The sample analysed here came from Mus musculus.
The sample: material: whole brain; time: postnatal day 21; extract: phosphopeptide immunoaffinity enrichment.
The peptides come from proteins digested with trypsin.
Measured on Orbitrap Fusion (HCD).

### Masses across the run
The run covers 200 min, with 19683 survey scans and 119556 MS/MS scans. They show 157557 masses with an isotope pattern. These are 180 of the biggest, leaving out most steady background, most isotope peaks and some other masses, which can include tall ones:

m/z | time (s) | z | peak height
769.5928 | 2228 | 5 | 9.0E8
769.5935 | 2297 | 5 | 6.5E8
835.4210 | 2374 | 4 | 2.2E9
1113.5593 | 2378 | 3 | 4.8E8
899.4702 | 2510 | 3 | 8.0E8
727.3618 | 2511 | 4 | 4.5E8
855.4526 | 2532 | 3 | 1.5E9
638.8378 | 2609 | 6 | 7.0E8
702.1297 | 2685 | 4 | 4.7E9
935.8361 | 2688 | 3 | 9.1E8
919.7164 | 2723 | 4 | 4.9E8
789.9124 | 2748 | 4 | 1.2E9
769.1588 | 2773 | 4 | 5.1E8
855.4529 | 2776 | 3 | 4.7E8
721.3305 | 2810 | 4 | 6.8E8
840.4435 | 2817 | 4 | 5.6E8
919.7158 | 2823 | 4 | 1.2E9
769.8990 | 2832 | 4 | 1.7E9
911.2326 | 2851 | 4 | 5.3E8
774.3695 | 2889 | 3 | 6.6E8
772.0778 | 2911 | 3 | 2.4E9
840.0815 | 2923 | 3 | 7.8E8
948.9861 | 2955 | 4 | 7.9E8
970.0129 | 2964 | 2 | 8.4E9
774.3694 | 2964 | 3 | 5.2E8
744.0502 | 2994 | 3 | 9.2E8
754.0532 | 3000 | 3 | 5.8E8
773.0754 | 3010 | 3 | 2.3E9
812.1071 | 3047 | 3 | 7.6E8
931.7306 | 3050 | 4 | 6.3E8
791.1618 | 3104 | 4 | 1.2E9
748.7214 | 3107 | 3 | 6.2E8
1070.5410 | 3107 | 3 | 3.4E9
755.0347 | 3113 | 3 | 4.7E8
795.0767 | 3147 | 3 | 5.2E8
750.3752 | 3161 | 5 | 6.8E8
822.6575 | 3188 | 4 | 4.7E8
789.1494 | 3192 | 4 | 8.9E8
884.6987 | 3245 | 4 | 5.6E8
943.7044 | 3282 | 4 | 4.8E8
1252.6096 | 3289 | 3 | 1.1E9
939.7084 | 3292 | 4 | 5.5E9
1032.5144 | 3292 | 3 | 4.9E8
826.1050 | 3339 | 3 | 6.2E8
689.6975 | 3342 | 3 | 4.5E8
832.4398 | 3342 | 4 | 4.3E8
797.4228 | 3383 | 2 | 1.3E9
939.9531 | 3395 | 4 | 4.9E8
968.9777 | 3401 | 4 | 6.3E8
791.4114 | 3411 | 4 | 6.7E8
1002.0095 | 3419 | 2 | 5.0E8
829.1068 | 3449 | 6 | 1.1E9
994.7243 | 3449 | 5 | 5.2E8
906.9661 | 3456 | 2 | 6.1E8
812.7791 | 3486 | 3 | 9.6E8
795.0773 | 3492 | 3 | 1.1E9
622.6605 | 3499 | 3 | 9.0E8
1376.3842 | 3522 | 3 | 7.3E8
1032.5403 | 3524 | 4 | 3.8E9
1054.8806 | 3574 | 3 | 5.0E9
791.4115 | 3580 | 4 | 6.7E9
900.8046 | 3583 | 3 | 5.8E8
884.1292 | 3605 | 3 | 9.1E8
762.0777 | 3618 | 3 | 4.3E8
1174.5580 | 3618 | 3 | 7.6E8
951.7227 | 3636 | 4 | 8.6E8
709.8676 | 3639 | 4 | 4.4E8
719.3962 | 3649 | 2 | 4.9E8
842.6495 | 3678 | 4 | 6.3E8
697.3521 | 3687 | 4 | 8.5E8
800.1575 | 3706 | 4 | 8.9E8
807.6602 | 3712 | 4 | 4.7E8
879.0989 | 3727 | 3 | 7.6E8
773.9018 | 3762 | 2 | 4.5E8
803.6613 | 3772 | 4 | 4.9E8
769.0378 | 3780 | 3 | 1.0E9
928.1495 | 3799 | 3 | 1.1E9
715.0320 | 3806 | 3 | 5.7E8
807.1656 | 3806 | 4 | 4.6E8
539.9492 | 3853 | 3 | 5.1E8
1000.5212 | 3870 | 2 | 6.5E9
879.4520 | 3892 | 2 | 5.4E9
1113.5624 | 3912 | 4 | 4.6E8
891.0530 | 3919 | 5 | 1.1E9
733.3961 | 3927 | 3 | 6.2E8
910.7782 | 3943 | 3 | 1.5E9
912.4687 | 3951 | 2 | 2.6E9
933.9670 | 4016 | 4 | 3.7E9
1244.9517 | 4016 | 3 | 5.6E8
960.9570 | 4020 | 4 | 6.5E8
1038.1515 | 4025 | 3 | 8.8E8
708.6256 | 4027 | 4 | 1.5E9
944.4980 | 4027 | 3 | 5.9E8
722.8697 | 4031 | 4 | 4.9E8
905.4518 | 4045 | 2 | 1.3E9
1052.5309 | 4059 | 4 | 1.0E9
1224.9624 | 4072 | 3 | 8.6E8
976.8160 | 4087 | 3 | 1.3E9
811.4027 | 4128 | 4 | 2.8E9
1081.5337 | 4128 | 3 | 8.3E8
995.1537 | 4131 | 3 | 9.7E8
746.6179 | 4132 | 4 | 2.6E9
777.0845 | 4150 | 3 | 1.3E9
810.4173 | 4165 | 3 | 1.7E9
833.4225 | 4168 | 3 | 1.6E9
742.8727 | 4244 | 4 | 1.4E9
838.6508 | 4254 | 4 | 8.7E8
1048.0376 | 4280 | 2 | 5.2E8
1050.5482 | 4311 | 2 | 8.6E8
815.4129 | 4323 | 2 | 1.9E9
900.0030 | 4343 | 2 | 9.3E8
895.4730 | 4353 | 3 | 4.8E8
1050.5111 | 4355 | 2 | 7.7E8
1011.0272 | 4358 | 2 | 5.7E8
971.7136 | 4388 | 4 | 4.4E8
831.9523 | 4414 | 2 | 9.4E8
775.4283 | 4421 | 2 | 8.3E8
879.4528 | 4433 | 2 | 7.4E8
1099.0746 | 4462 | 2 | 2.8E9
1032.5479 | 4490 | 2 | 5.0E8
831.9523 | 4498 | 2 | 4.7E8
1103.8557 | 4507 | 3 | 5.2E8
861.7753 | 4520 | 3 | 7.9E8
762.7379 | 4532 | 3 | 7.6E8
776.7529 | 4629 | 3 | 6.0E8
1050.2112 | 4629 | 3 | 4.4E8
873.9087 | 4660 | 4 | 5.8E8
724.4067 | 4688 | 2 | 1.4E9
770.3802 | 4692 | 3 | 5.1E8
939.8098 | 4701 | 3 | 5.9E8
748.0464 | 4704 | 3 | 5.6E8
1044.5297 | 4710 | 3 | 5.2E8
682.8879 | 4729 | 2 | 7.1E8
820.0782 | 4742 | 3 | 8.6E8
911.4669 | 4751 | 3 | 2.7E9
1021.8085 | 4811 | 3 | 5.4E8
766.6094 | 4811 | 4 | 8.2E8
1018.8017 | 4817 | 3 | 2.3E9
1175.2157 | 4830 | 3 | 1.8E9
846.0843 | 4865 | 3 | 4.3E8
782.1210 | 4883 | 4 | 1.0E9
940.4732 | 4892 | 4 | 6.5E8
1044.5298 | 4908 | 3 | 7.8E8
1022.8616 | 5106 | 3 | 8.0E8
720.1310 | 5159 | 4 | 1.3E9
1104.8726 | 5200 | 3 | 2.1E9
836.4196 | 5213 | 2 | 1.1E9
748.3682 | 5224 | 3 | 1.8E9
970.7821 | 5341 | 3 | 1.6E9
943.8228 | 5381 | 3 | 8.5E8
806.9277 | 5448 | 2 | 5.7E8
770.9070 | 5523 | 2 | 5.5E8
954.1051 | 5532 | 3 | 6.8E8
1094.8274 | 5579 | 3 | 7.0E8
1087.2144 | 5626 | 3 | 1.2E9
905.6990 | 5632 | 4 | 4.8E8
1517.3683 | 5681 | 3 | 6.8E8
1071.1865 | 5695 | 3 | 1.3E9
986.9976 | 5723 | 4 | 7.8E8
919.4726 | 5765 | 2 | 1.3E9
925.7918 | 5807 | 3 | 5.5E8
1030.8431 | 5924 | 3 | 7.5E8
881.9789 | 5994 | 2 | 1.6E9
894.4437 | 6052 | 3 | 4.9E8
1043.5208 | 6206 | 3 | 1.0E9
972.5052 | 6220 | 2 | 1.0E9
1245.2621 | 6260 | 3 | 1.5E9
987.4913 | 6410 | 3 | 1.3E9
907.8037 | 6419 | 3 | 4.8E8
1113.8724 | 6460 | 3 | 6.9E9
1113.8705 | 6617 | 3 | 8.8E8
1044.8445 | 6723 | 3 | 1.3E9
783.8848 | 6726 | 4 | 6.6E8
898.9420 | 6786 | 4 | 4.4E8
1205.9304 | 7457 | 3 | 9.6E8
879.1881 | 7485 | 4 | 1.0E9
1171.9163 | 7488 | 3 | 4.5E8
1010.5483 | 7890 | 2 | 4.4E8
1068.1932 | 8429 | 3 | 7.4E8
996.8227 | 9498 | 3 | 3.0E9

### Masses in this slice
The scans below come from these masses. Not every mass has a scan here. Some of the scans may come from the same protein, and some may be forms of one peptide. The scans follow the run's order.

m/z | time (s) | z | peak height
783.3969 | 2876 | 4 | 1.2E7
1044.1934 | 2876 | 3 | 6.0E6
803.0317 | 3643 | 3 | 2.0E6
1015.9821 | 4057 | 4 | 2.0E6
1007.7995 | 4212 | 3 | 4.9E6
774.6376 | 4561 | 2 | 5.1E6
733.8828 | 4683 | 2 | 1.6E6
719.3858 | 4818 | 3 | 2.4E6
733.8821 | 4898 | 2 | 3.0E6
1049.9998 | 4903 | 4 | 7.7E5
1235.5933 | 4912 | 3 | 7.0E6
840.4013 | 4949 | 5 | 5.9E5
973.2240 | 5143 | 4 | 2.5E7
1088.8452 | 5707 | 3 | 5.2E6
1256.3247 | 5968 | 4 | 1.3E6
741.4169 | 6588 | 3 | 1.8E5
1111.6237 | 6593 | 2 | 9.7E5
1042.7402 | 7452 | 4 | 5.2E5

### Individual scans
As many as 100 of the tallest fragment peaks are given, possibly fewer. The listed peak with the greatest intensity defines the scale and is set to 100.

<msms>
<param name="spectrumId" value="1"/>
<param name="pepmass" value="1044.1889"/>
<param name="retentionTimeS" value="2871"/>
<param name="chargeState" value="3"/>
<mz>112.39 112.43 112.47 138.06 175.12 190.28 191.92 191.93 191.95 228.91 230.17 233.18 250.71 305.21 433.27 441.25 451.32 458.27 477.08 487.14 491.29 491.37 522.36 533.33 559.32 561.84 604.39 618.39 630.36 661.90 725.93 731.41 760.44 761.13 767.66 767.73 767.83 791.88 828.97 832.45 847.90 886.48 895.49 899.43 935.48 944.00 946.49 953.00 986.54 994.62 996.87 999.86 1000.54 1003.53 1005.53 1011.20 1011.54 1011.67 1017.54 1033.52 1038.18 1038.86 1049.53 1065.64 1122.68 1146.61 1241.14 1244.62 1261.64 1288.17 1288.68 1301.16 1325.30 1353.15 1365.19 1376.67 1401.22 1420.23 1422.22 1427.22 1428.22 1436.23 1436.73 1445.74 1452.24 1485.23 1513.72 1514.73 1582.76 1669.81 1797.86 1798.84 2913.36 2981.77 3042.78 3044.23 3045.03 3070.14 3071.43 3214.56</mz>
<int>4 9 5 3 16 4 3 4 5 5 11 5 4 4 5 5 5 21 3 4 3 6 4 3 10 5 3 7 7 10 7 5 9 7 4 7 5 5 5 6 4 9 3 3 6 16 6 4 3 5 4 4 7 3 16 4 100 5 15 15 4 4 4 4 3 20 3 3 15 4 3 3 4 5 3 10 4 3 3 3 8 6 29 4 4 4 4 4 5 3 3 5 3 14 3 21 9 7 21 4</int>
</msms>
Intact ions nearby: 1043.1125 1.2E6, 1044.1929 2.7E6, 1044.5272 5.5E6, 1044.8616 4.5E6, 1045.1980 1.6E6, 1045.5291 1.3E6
Suggested sequence: [+304.2071]-QK[+304.2071]EAGLSQS[+79.9663]HDDLSNTTATPSVR
Match confidence: secure, 99%
Alternatives: none in contention
Interpreted peaks:
y1 175.12
cleaved tag 305.21
b1 433.27
y4-17 441.25
y4 458.27
b4(2+) 533.33
y5 559.32
b5(2+) 561.84
b6(2+) 618.39
y6 630.36
b7(2+) 661.90
b8(2+) 725.93
y7 731.41
b9-98(2+) 760.44
y15-98(2+) 791.88
b10-98(2+) 828.97
y8 832.45
b11-98(2+) 886.48
y17-98(2+) 899.43
b11(2+) 935.48
b12-98(2+) 944.00
y9 946.49
b3 994.62
b13-98(2+) 1000.54
p-98(3+) 1011.54
y10 1033.52
p-18(3+) 1038.18
b13(2+) 1049.53
b5 1122.68
y11 1146.61
y12-17 1244.62
y12 1261.64
b19-98(2+) 1288.17
y13 1376.67
y14 1513.72
y14 isotope 1514.73
y15-98 1582.76

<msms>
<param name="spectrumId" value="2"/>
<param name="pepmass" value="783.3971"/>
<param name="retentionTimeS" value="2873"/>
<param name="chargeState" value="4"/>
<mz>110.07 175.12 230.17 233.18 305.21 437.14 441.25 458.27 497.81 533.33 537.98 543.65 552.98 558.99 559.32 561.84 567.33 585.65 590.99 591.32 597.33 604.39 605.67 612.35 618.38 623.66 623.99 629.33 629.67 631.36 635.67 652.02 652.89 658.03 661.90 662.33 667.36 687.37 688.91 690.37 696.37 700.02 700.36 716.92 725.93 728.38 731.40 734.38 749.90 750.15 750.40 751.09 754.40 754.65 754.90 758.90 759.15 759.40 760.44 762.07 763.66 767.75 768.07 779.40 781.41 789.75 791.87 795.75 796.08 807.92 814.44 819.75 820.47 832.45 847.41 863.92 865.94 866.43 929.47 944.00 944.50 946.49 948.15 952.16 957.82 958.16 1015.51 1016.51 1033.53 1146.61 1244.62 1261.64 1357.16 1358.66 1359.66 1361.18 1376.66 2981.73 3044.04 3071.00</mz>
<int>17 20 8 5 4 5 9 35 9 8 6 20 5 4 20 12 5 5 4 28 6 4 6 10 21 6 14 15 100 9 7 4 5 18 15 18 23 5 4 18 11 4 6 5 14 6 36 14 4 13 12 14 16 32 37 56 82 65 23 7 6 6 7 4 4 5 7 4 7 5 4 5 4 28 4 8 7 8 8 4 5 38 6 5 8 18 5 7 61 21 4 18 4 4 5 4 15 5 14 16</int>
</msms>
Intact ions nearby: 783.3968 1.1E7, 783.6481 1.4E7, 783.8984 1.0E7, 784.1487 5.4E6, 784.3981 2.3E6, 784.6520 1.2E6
Same neutral mass as scan 1, at another charge and at about the same time. Shared peaks include that scan's y5, y7, y8, y9, y10, y11, y12 and y13.
Suggested sequence: [+304.2071]-QK[+304.2071]EAGLSQS[+79.9663]HDDLSNTTATPSVR
Match confidence: probable, 85%
Alternatives: [+304.2071]-QK[+304.2071]EAGLS[+79.9663]QSHDDLSNTTATPSVR [outside chance, 15%]
Interpreted peaks for the leading candidate:
H immonium 110.07
y1 175.12
cleaved tag 305.21
y4-17 441.25
y4 458.27
b3(2+) 497.81
b4(2+) 533.33
y5 559.32
b5(2+) 561.84
y6-18 612.35
b6(2+) 618.38
b7-18(2+) 652.89
b7(2+) 661.90
b12(3+) 662.33
b13(3+) 700.02
b13(3+) isotope 700.36
b8-18(2+) 716.92
b8(2+) 725.93
y7 731.40
p-98(4+) 758.90
p-98(4+) isotope 759.15
p-98(4+) 2nd isotope 759.40
b9-98(2+) 760.44
y15-98(2+) 791.87
y8-18 814.44
y8 832.45
y9-17 929.47
b12-98(2+) 944.00
b12-98(2+) isotope 944.50
y9 946.49
y10-18 1015.51
y10-17 1016.51
y10 1033.53
y11 1146.61
y12-17 1244.62
y12 1261.64
y13-18 1358.66
y13-18 isotope 1359.66
y13 1376.66

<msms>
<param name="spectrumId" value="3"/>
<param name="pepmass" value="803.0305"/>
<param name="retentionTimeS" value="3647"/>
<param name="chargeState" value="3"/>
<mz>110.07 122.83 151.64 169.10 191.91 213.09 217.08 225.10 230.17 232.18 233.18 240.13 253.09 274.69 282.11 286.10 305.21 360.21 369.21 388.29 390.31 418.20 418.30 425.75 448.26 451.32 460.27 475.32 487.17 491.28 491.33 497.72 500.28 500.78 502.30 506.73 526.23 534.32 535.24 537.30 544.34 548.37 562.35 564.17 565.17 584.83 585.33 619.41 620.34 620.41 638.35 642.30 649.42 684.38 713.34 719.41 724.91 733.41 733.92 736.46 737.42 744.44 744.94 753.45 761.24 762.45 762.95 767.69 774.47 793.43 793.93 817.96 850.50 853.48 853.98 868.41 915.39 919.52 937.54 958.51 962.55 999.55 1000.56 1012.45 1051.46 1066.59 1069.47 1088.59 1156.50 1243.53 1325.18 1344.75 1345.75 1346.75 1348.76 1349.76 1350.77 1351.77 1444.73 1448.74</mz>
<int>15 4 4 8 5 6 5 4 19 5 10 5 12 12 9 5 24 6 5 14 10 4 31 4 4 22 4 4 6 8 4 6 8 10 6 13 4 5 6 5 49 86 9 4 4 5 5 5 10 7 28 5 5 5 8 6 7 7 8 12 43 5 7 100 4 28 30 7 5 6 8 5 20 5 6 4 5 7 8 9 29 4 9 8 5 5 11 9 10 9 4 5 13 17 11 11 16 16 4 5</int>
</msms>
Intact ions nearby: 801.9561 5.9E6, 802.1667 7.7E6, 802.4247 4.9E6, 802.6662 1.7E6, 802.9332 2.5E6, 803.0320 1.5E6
Suggested sequence: [+304.2071]-MTTVLSESS[+79.9663]GPSN[+0.9840]ASHSSSR
Match confidence: uncertain, 55%
Alternatives: [+304.2071]-MTTVLSESSGPSNASHS[+79.9663]SSR isolated at M+1 [outside chance, 5%]; something unlisted [uncertain, 40%]
Interpreted peaks for the leading candidate:
H immonium 110.07
cleaved tag 305.21
y4-18 418.20
y10-18(2+) 506.73
y11-18(2+) 535.24
b2 537.30
b3-18 620.34
b3 638.35
y6-18 642.30
y7-18 713.34
b4-18 719.41
b4 737.42
b5 850.50
y9-18 915.39
b6-18 919.52
b6 937.54
y10-18 1012.45
b7 1066.59
y11-18 1069.47
y12-98 1156.50
y13-98 1243.53

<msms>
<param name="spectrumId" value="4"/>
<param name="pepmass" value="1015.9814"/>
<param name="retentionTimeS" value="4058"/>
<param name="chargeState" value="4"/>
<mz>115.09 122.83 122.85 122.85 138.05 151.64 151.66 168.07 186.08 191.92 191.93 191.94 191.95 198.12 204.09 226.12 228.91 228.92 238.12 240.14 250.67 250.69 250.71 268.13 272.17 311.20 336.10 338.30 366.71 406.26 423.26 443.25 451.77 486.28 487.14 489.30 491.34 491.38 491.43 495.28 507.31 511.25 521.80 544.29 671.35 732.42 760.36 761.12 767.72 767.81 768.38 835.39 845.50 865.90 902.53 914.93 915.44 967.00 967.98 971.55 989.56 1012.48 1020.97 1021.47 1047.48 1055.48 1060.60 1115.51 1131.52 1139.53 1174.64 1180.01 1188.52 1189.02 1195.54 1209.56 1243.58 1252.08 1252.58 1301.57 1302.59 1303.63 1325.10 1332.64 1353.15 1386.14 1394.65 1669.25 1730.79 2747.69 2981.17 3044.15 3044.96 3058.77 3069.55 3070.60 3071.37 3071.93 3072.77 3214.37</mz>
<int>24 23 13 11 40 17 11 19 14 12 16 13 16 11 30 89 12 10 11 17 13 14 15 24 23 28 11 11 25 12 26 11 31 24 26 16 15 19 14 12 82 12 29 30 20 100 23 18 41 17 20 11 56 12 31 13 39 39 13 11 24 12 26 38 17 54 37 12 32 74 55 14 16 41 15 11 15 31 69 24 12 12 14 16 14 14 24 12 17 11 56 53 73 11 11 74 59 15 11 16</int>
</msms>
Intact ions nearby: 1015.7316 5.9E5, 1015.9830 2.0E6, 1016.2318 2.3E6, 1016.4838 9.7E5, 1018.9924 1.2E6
Suggested sequence: [+304.2071]-TTPQLGSANPSTPQPAS[+79.9663]PDVSSSHSLSEFSHGQSPR isolated at M+1
Match confidence: probable, 90%
Alternatives: none in contention
Interpreted peaks:
y2 272.17
internal PAS[+79.9663] 336.10
b1 406.26
b2-18 489.30
b2 507.31
internal PSTPQ 511.25
y5 544.29
b4 732.42
y7 768.38
b5 845.50
b6 902.53
y17(2+) 914.93
y8 915.44
b7-18 971.55
b7 989.56
y19(2+) 1020.97
y19(2+) isotope 1021.47
y20-98(2+) 1055.48
b8 1060.60
y10 1131.52
y22-98(2+) 1139.53
b9 1174.64
y22-17(2+) 1180.01
y22(2+) 1188.52
y22(2+) isotope 1189.02
y24-98(2+) 1252.08
y24-98(2+) isotope 1252.58
y27-98(2+) 1394.65
y29 3071.37

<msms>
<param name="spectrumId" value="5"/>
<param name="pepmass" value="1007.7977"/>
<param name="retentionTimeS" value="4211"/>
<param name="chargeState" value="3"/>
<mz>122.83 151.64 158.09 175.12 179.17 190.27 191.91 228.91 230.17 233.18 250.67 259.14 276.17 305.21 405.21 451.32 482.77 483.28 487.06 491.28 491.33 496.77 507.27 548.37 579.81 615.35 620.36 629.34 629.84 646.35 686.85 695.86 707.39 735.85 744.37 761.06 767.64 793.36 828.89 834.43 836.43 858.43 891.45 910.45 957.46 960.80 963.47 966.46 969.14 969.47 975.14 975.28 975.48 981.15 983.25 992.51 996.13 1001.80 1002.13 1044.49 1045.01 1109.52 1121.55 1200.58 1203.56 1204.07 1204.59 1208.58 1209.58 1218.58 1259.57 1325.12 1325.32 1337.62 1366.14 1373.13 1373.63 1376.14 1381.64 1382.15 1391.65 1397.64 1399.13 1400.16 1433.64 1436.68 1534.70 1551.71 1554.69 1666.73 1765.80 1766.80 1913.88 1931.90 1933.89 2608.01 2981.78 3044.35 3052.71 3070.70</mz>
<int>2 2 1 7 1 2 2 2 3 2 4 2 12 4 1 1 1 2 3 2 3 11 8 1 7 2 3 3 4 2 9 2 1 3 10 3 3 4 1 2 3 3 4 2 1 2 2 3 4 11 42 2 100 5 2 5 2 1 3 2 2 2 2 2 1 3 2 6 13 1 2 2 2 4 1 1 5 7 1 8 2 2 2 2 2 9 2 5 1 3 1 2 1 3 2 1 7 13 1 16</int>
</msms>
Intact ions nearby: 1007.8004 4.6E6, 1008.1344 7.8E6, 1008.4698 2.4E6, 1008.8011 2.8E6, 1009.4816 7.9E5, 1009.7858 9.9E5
Suggested sequence: [+304.2071]-SDISERPS[+79.9663]VDDVESETGSTGALETR
Match confidence: secure, 99%
Alternatives: none in contention
Interpreted peaks:
y1-17 158.09
y1 175.12
y2-17 259.14
y2 276.17
cleaved tag 305.21
y3 405.21
b6(2+) 496.77
b2 507.27
b8-98(2+) 579.81
b3 620.36
b9-98(2+) 629.34
b9-98(2+) isotope 629.84
y6 646.35
b10-98(2+) 686.85
b4 707.39
b10(2+) 735.85
b11-98(2+) 744.37
b11(2+) 793.36
y8 834.43
b5 836.43
b13-98(2+) 858.43
y9 891.45
b15-98(2+) 966.46
p-98(3+) 975.14
y10-17 975.48
y10 992.51
p-18(3+) 1001.80
p-17(3+) 1002.13
y20-98(2+) 1044.49
y11 1121.55
b21-98(2+) 1203.56
b21-98(2+) isotope 1204.07
y12 1208.58
y13 1337.62
b23(2+) 1373.63
y14 1436.68
y15-17 1534.70
y15 1551.71
y16 1666.73
y17 1765.80
y17 isotope 1766.80
b15-98 1931.90

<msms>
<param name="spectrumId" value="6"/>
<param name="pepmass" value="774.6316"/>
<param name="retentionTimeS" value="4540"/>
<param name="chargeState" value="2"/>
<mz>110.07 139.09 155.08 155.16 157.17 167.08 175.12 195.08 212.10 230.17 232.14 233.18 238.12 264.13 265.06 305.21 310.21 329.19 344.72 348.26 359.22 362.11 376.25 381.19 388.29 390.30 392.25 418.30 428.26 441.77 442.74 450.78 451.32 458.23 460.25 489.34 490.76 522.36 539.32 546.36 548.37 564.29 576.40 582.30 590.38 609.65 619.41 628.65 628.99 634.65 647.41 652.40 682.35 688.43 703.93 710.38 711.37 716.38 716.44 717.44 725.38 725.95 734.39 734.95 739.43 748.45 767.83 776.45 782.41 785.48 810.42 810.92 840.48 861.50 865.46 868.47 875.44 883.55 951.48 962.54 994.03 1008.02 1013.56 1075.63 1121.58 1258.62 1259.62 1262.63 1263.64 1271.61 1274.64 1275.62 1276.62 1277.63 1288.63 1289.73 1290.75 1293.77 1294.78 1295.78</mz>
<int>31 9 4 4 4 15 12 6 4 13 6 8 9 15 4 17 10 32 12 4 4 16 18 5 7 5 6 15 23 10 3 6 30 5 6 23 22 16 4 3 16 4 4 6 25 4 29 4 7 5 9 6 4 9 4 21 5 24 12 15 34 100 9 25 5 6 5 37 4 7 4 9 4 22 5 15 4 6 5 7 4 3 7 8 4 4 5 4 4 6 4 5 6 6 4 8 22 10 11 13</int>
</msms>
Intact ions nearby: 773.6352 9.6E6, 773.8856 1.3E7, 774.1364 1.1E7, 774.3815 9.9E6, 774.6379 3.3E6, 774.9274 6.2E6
Suggested sequence: not identified

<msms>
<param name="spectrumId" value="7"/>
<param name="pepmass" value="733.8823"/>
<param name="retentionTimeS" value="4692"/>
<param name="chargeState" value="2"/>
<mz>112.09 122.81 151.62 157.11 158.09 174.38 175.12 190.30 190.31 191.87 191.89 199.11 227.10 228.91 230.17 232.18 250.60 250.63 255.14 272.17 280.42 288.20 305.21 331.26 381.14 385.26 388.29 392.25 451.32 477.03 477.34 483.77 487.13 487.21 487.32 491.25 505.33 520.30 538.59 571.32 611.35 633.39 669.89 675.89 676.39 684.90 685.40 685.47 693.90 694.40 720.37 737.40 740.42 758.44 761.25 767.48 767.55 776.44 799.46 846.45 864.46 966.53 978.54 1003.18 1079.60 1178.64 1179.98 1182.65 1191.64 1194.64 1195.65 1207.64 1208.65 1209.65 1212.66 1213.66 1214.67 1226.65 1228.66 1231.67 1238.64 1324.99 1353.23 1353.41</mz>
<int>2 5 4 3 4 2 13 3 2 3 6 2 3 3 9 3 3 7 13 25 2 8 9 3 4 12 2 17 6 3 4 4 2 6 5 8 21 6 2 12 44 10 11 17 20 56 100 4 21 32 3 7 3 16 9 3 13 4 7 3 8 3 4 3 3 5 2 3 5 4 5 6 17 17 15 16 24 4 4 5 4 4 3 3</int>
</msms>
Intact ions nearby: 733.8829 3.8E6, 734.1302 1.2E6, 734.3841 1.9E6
Suggested sequence: [+304.2071]-SLPSS[+79.9663]PELPR
Match confidence: probable, 85%
Alternatives: [+304.2071]-SLPS[+79.9663]SPELPR [outside chance, 10%]
Interpreted peaks for the leading candidate:
R-17 immonium 112.09
y1-18 157.11
y1-17 158.09
y1 175.12
y2-17 255.14
y2 272.17
cleaved tag 305.21
y3 385.26
b1 392.25
a2 477.34
b2-18 487.32
b2 505.33
y5 611.35
p-98(2+) 684.90
b5-98 758.44
y8-98 864.46

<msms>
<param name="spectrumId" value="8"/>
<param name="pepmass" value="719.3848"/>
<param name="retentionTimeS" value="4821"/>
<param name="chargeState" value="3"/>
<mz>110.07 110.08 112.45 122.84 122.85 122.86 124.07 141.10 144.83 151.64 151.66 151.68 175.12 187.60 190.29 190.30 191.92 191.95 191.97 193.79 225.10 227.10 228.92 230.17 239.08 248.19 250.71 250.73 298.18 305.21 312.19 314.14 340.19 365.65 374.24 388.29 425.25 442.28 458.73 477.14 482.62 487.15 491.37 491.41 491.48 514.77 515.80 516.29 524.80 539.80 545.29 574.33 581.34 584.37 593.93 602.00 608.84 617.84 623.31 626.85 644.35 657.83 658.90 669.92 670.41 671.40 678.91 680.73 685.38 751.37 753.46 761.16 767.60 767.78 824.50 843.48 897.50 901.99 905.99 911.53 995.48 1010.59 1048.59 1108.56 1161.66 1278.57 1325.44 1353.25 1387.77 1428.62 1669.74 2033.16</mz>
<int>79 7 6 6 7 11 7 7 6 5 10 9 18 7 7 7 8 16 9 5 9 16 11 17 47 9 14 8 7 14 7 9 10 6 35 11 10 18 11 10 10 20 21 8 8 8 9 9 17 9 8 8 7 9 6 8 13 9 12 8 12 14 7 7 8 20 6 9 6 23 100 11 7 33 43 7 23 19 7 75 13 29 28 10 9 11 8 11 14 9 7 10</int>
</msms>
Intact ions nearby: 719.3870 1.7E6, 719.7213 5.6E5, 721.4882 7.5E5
Suggested sequence: [+304.2071]-S[+79.9663]PISPELHSAPLTPVAR
Match confidence: secure, 99%
Alternatives: none in contention
Interpreted peaks:
H immonium 110.07
y1 175.12
internal HS 225.10
internal PE 227.10
internal PIS 298.18
cleaved tag 305.21
internal SPE 314.14
internal PEL 340.19
y4-17 425.25
y4 442.28
y10-18(2+) 515.80
y10-17(2+) 516.29
y10(2+) 524.80
b8-98(2+) 574.33
y11(2+) 581.34
b3-98 584.37
b9-98(2+) 617.84
b8(2+) 623.31
b9-18(2+) 657.83
b4-98 671.40
y13-18(2+) 685.38
b4-18 751.37
y7 753.46
y8 824.50
b6-98 897.50
y9 911.53
b6 995.48
b7-98 1010.59
y10 1048.59
b7 1108.56
y11 1161.66
y13 1387.77

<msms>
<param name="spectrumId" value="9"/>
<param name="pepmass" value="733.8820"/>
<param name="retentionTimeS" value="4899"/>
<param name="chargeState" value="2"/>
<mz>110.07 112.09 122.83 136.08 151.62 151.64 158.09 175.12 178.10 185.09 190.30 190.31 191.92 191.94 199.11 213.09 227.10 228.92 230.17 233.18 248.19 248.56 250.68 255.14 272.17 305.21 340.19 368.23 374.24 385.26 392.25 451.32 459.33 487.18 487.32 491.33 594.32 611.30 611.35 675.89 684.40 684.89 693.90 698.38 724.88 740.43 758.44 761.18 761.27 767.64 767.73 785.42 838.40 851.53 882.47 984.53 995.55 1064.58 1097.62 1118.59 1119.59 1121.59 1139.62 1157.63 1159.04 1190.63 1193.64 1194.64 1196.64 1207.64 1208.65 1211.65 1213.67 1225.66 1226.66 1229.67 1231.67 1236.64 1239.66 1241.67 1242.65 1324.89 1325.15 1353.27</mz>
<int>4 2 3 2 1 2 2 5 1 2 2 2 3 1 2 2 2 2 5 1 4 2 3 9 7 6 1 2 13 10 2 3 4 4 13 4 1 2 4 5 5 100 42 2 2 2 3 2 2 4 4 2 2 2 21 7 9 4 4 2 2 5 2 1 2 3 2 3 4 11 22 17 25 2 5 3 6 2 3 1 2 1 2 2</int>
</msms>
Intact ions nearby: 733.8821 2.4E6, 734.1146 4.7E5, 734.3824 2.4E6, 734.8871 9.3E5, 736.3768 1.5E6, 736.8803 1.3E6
The same precursor as scan 7, but 3 min later. A modification may sit on another residue here, which would move the fragments between the two sites. The peaks in common include that scan's y1, y2, y3 and y5.
Suggested sequence: [+304.2071]-S[+79.9663]LPSSPELPR
Match confidence: secure, 99%
Alternatives: none in contention
Interpreted peaks:
R-17 immonium 112.09
y1-17 158.09
y1 175.12
internal PS 185.09
internal PE-28 199.11
internal PE 227.10
y2-17 255.14
y2 272.17
cleaved tag 305.21
internal PEL 340.19
y3-17 368.23
y3 385.26
b2-98 487.32
y5-17 594.32
y5 611.35
p-98(2+) 684.89
y6 698.38
p-18(2+) 724.88
b5-98 758.44
y7 785.42
b5-18 838.40
y8 882.47
b7-98 984.53
y9 995.55
b8-98 1097.62

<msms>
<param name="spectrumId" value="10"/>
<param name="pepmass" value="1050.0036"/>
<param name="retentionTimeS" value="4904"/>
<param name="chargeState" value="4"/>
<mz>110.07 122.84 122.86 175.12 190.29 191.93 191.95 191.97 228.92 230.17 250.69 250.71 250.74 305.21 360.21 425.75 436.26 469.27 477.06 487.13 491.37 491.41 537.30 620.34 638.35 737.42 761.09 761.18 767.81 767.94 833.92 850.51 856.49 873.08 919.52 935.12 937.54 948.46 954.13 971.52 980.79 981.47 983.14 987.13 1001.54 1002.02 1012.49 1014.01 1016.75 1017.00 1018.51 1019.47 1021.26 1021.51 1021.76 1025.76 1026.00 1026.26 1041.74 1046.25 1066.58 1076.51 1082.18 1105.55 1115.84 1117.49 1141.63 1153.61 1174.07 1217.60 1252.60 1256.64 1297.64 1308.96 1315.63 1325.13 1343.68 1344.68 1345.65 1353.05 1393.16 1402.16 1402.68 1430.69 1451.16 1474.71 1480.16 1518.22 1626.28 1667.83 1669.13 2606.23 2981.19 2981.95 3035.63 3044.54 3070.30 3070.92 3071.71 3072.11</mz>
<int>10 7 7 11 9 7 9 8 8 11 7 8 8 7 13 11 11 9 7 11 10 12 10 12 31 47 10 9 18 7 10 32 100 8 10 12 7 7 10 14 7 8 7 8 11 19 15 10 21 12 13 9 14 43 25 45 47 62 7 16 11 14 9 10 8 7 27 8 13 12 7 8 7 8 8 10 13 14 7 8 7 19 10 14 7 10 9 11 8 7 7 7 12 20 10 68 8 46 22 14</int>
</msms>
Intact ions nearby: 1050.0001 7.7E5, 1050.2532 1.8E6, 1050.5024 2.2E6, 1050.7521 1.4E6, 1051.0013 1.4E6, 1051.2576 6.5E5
Suggested sequence: [+304.2071]-MTTVLSESSGPSNASHSSSRES[+79.9663]HLSN[+0.9840]GLDPVAETAIR
Match confidence: probable, 90%
Alternatives: none in contention
Interpreted peaks:
H immonium 110.07
y1 175.12
cleaved tag 305.21
b1 436.26
b2 537.30
b3-18 620.34
b3 638.35
b4 737.42
b5 850.51
y8 856.49
b6-18 919.52
b6 937.54
y9 971.52
b26(3+) 1019.47
b7 1066.58
b19(2+) 1076.51
y11 1141.63
b8 1153.61
y24-98(2+) 1252.60
y12 1256.64
y13 1343.68
y13 isotope 1344.68
y26-18(2+) 1393.16
y26(2+) 1402.16

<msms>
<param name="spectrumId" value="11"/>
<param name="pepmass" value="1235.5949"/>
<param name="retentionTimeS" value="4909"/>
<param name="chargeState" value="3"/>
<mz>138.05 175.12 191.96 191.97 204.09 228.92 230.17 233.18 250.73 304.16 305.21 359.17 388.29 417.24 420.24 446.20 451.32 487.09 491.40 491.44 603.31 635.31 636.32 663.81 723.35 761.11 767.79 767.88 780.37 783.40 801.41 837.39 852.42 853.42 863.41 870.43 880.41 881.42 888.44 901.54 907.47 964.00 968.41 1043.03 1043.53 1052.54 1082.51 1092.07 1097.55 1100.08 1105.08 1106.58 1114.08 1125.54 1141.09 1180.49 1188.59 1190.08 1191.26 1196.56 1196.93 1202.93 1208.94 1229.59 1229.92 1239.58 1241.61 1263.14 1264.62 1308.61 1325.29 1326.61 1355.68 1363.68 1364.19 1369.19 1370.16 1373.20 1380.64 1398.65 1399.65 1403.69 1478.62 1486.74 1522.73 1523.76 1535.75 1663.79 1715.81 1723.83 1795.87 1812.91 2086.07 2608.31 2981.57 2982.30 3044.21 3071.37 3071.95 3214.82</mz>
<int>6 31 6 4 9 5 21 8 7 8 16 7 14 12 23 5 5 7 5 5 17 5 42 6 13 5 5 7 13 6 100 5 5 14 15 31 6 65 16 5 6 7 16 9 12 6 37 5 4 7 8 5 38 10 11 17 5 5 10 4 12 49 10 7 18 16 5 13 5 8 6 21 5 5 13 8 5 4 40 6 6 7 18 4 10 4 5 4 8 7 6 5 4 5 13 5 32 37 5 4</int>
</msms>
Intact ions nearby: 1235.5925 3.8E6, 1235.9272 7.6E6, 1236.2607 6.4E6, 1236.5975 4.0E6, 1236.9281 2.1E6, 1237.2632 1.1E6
Suggested sequence: [+304.2071]-DTDSGTPFNSPVSANK[+304.2071]PSNPDS[+79.9663]PTGEIER
Match confidence: secure, 99%
Alternatives: none in contention
Interpreted peaks:
y1 175.12
y2 304.16
cleaved tag 305.21
internal PFN 359.17
y3 417.24
b1 420.24
internal PFNS 446.20
y5 603.31
b3 636.32
b4 723.35
b5 780.37
y7-18 783.40
y7 801.41
a6 853.42
b6-18 863.41
y8-98 870.43
b6 881.42
internal PVSANK[+304.2071] 901.54
y15-98(2+) 964.00
y8 968.41
y17-98(2+) 1043.03
y17-98(2+) isotope 1043.53
y10-98 1082.51
a8 1097.55
b16-18(2+) 1105.08
b16(2+) 1114.08
b8 1125.54
y19-98(2+) 1141.09
y10 1180.49
y19(2+) 1190.08
y11-98 1196.56
p-98(3+) 1202.93
p-18(3+) 1229.59
p-17(3+) 1229.92
b9 1239.58
b19(2+) 1263.14
b10-18 1308.61
b10 1326.61
y23-98(2+) 1363.68
y23-98(2+) isotope 1364.19
b21(2+) 1369.19
y13-98 1380.64
b22-98(2+) 1403.69
y13 1478.62
b12 1522.73
b14-17 1663.79

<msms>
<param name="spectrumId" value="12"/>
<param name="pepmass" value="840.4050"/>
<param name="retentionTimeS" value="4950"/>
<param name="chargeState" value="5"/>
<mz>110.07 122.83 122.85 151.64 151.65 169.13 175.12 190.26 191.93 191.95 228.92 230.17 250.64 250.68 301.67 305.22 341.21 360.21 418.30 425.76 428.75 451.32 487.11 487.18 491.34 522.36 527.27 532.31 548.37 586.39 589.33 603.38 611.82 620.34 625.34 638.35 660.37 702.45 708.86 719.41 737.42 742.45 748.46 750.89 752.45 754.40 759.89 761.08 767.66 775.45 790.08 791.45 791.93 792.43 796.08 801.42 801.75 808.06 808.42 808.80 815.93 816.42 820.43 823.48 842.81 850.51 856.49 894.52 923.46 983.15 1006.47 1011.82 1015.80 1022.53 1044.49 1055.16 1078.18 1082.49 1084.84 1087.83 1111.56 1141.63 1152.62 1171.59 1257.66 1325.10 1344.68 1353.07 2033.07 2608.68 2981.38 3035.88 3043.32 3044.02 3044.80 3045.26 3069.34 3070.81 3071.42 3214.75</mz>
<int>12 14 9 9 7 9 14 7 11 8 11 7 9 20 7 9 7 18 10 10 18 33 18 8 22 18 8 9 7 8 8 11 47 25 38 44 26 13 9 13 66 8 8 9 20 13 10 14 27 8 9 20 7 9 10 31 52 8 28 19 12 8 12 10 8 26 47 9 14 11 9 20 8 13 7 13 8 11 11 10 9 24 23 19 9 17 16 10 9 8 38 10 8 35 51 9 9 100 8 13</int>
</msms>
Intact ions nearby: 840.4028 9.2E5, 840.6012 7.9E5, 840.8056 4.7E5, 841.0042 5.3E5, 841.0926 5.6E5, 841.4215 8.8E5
Suggested sequence: [+304.2071]-MTTVLS[+79.9663]ESSGPSNASHSSSRESHLSN[+0.9840]GLDPVAETAIR isolated at M+1
Match confidence: outside chance, 10%
Alternatives: [+304.2071]-MTTVLSES[+79.9663]SGPSNASHSSSRESHLSNGLDPVAETAIR isolated at M+2 [outside chance, 5%]; [+304.2071]-MTTVLS[+79.9663]ESSGPSNASHSSSRESHLSNGLDPVAETAIR isolated at M+2 [outside chance, 5%]; [+304.2071]-MTTVLSESSGPSNASHSSSRESHLS[+79.9663]NGLDPVAETAIR isolated at M+2 [outside chance, 5%]; something unlisted [favoured, 75%]
Interpreted peaks for the leading candidate:
H immonium 110.07
y1 175.12
cleaved tag 305.22
y8(2+) 428.75
y5 589.33
b3-18 620.34
b3 638.35
y6 660.37
b4-18 719.41
b4 737.42
b5 850.51
y8 856.49
y11 1141.63

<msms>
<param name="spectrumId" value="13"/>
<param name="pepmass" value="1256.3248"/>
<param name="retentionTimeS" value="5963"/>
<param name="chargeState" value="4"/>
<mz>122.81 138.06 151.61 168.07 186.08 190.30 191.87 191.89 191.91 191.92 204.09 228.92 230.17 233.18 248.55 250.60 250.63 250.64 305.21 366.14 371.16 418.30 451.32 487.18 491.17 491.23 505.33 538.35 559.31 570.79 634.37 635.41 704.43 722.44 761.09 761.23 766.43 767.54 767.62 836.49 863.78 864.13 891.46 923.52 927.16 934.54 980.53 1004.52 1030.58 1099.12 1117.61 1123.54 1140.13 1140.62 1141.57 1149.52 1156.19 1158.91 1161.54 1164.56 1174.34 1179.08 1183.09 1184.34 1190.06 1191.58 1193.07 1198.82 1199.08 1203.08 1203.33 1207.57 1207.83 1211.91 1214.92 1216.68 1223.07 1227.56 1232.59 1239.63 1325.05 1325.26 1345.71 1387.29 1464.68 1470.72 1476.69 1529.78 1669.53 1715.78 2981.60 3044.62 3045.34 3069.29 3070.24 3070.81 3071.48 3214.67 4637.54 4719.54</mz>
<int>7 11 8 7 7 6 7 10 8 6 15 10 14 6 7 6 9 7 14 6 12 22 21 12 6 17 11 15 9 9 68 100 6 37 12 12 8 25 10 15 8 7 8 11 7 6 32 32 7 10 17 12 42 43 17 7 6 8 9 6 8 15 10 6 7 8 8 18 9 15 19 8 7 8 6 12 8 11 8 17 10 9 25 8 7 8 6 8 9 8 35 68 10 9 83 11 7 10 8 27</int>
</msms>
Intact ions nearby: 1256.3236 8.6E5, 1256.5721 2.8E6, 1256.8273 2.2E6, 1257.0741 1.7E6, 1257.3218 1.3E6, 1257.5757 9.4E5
Suggested sequence: [+304.2071]-LSEPGTDLVEPS[+79.9663]PK[+304.2071]HTPNT[+79.9663]S[+79.9663]DNEGSDTEVC[+57.0215]GSNSPSK[+304.2071]
Match confidence: uncertain, 45%
Alternatives: [+304.2071]-LSEPGTDLVEPSPK[+304.2071]HT[+79.9663]PNTS[+79.9663]DNEGS[+79.9663]DTEVC[+57.0215]GSNSPSK[+304.2071] [outside chance, 15%]; [+304.2071]-LSEPGTDLVEPS[+79.9663]PK[+304.2071]HT[+79.9663]PNTS[+79.9663]DNEGSDTEVC[+57.0215]GSNSPSK[+304.2071] [outside chance, 10%]; [+304.2071]-LSEPGTDLVEPSPK[+304.2071]HT[+79.9663]PNT[+79.9663]S[+79.9663]DNEGSDTEVC[+57.0215]GSNSPSK[+304.2071] [outside chance, 10%]; something unlisted [outside chance, 20%]
Interpreted peaks for the leading candidate:
cleaved tag 305.21
internal SEPG 371.16
b1 418.30
y1 451.32
b2 505.33
y2 538.35
y8(2+) 570.79
b3 634.37
y3 635.41
y4-18 704.43
y4 722.44
y5 836.49
y6 923.52
y7 980.53
b7 1004.52
b8 1117.61
y8-17 1123.54
b16-98(2+) 1140.13
b9 1216.68
y9 1239.63
y22-98(2+) 1325.05
b10 1345.71

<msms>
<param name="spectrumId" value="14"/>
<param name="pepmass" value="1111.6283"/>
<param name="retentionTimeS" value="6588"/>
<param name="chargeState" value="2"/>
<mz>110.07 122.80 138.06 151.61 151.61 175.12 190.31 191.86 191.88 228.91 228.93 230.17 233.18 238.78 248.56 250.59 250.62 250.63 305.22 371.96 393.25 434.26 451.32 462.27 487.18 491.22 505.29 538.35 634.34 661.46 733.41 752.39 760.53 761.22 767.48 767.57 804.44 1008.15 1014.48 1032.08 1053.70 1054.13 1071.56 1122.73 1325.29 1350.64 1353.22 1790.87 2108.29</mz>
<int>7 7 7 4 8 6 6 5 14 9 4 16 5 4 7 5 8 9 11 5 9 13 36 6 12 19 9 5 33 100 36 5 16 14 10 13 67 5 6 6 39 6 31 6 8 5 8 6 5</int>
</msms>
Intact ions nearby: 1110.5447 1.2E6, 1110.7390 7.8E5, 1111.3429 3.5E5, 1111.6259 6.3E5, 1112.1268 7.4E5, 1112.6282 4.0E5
Suggested sequence: [+304.2071]-EAEVAPTS[+79.9663]PPVVPLK[+304.2071]
Match confidence: probable, 95%
Alternatives: none in contention
Interpreted peaks:
cleaved tag 305.22
internal PPVV 393.25
b1 434.26
y1 451.32
b2 505.29
b3 634.34
y3 661.46
b4 733.41
y4 760.53
b5 804.44
y7 1053.70
b8-98 1071.56

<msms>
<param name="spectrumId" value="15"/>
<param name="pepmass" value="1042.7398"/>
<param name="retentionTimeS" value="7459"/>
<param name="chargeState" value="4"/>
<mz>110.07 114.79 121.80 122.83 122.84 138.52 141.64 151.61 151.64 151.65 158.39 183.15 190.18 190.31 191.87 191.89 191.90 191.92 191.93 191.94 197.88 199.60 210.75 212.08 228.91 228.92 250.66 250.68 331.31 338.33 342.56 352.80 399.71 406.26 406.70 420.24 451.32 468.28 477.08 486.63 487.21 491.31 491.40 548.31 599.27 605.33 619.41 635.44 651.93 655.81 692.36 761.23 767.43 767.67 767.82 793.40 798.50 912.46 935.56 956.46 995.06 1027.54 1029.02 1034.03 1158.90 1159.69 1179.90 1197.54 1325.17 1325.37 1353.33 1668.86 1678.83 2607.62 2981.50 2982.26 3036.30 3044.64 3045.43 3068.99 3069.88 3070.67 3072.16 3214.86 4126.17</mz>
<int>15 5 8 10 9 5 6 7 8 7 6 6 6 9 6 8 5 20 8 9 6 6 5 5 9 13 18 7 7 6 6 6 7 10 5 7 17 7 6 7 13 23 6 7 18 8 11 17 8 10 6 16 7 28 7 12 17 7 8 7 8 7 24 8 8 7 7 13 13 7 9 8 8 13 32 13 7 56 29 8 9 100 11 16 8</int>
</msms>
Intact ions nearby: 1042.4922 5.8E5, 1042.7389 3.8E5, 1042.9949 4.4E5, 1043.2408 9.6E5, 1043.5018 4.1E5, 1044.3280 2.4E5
Suggested sequence: [+304.2071]-DQGSTYS[+79.9663]GDLESEAVSTPHSWEEELNHYALK[+304.2071]
Match confidence: probable, 90%
Alternatives: none in contention
Interpreted peaks:
H immonium 110.07
b1 420.24
y1 451.32
y5(2+) 468.28
b2 548.31
b3 605.33
y3 635.44
b4 692.36
b5 793.40
y4 798.50
y5 935.56
b6 956.46
y14(2+) 1029.02
b9-98 1197.54
y24 3045.43

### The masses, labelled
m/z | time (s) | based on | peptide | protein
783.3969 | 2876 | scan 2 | [+304.2071]-QK[+304.2071]EAGLSQS[+79.9663]HDDLSNTTATPSVR (site uncertain) | C2cd2l
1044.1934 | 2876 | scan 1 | [+304.2071]-QK[+304.2071]EAGLSQS[+79.9663]HDDLSNTTATPSVR | C2cd2l
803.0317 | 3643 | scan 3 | [+304.2071]-MTTVLSESS[+79.9663]GPSN[+0.9840]ASHSSSR (uncertain) | C2cd2l, if the peptide is right
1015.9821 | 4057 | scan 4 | [+304.2071]-TTPQLGSANPSTPQPAS[+79.9663]PDVSSSHSLSEFSHGQSPR isolated at M+1 | Kansl1
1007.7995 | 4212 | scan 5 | [+304.2071]-SDISERPS[+79.9663]VDDVESETGSTGALETR | C2cd2l
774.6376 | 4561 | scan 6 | unknown | -
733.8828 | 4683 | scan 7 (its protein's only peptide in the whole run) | [+304.2071]-SLPSS[+79.9663]PELPR (site uncertain) | Tesk1 (rests on one peptide)
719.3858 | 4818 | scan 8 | [+304.2071]-S[+79.9663]PISPELHSAPLTPVAR | Kansl1
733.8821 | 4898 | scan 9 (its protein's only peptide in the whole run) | [+304.2071]-S[+79.9663]LPSSPELPR | Tesk1 (rests on one peptide)
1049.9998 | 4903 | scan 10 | [+304.2071]-MTTVLSESSGPSNASHSSSRES[+79.9663]HLSN[+0.9840]GLDPVAETAIR | C2cd2l
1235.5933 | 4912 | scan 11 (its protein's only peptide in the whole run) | [+304.2071]-DTDSGTPFNSPVSANK[+304.2071]PSNPDS[+79.9663]PTGEIER | Papolg (rests on one peptide)
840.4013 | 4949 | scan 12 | [+304.2071]-MTTVLS[+79.9663]ESSGPSNASHSSSRESHLSN[+0.9840]GLDPVAETAIR isolated at M+1 (only a guess) | C2cd2l, if the peptide is right
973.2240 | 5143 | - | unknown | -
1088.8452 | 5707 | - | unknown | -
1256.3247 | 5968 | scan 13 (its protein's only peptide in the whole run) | [+304.2071]-LSEPGTDLVEPS[+79.9663]PK[+304.2071]HTPNT[+79.9663]S[+79.9663]DNEGSDTEVC[+57.0215]GSNSPSK[+304.2071] (only a guess) | Pdzd8, if the peptide is right (rests on one peptide)
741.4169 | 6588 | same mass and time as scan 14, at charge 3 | [+304.2071]-EAEVAPTS[+79.9663]PPVVPLK[+304.2071] | Kansl1
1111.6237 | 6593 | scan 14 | [+304.2071]-EAEVAPTS[+79.9663]PPVVPLK[+304.2071] | Kansl1
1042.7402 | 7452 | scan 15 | [+304.2071]-DQGSTYS[+79.9663]GDLESEAVSTPHSWEEELNHYALK[+304.2071] | Zmym4

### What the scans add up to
- Scans 1, 2, 5 and 10: 3 peptides of Phospholipid transfer protein C2CD2L (C2cd2l, Q80X80). These scans cover residues 478-514, 606-630 and 654-676 of its 706 residues. Scans 3 and 12 may belong here too.
- Scans 4, 8 and 14: 3 peptides of KAT8 regulatory NSL complex subunit 1 (Kansl1, Q80TG1). These scans cover residues 886-938 and 1006-1020 of its 1036 residues.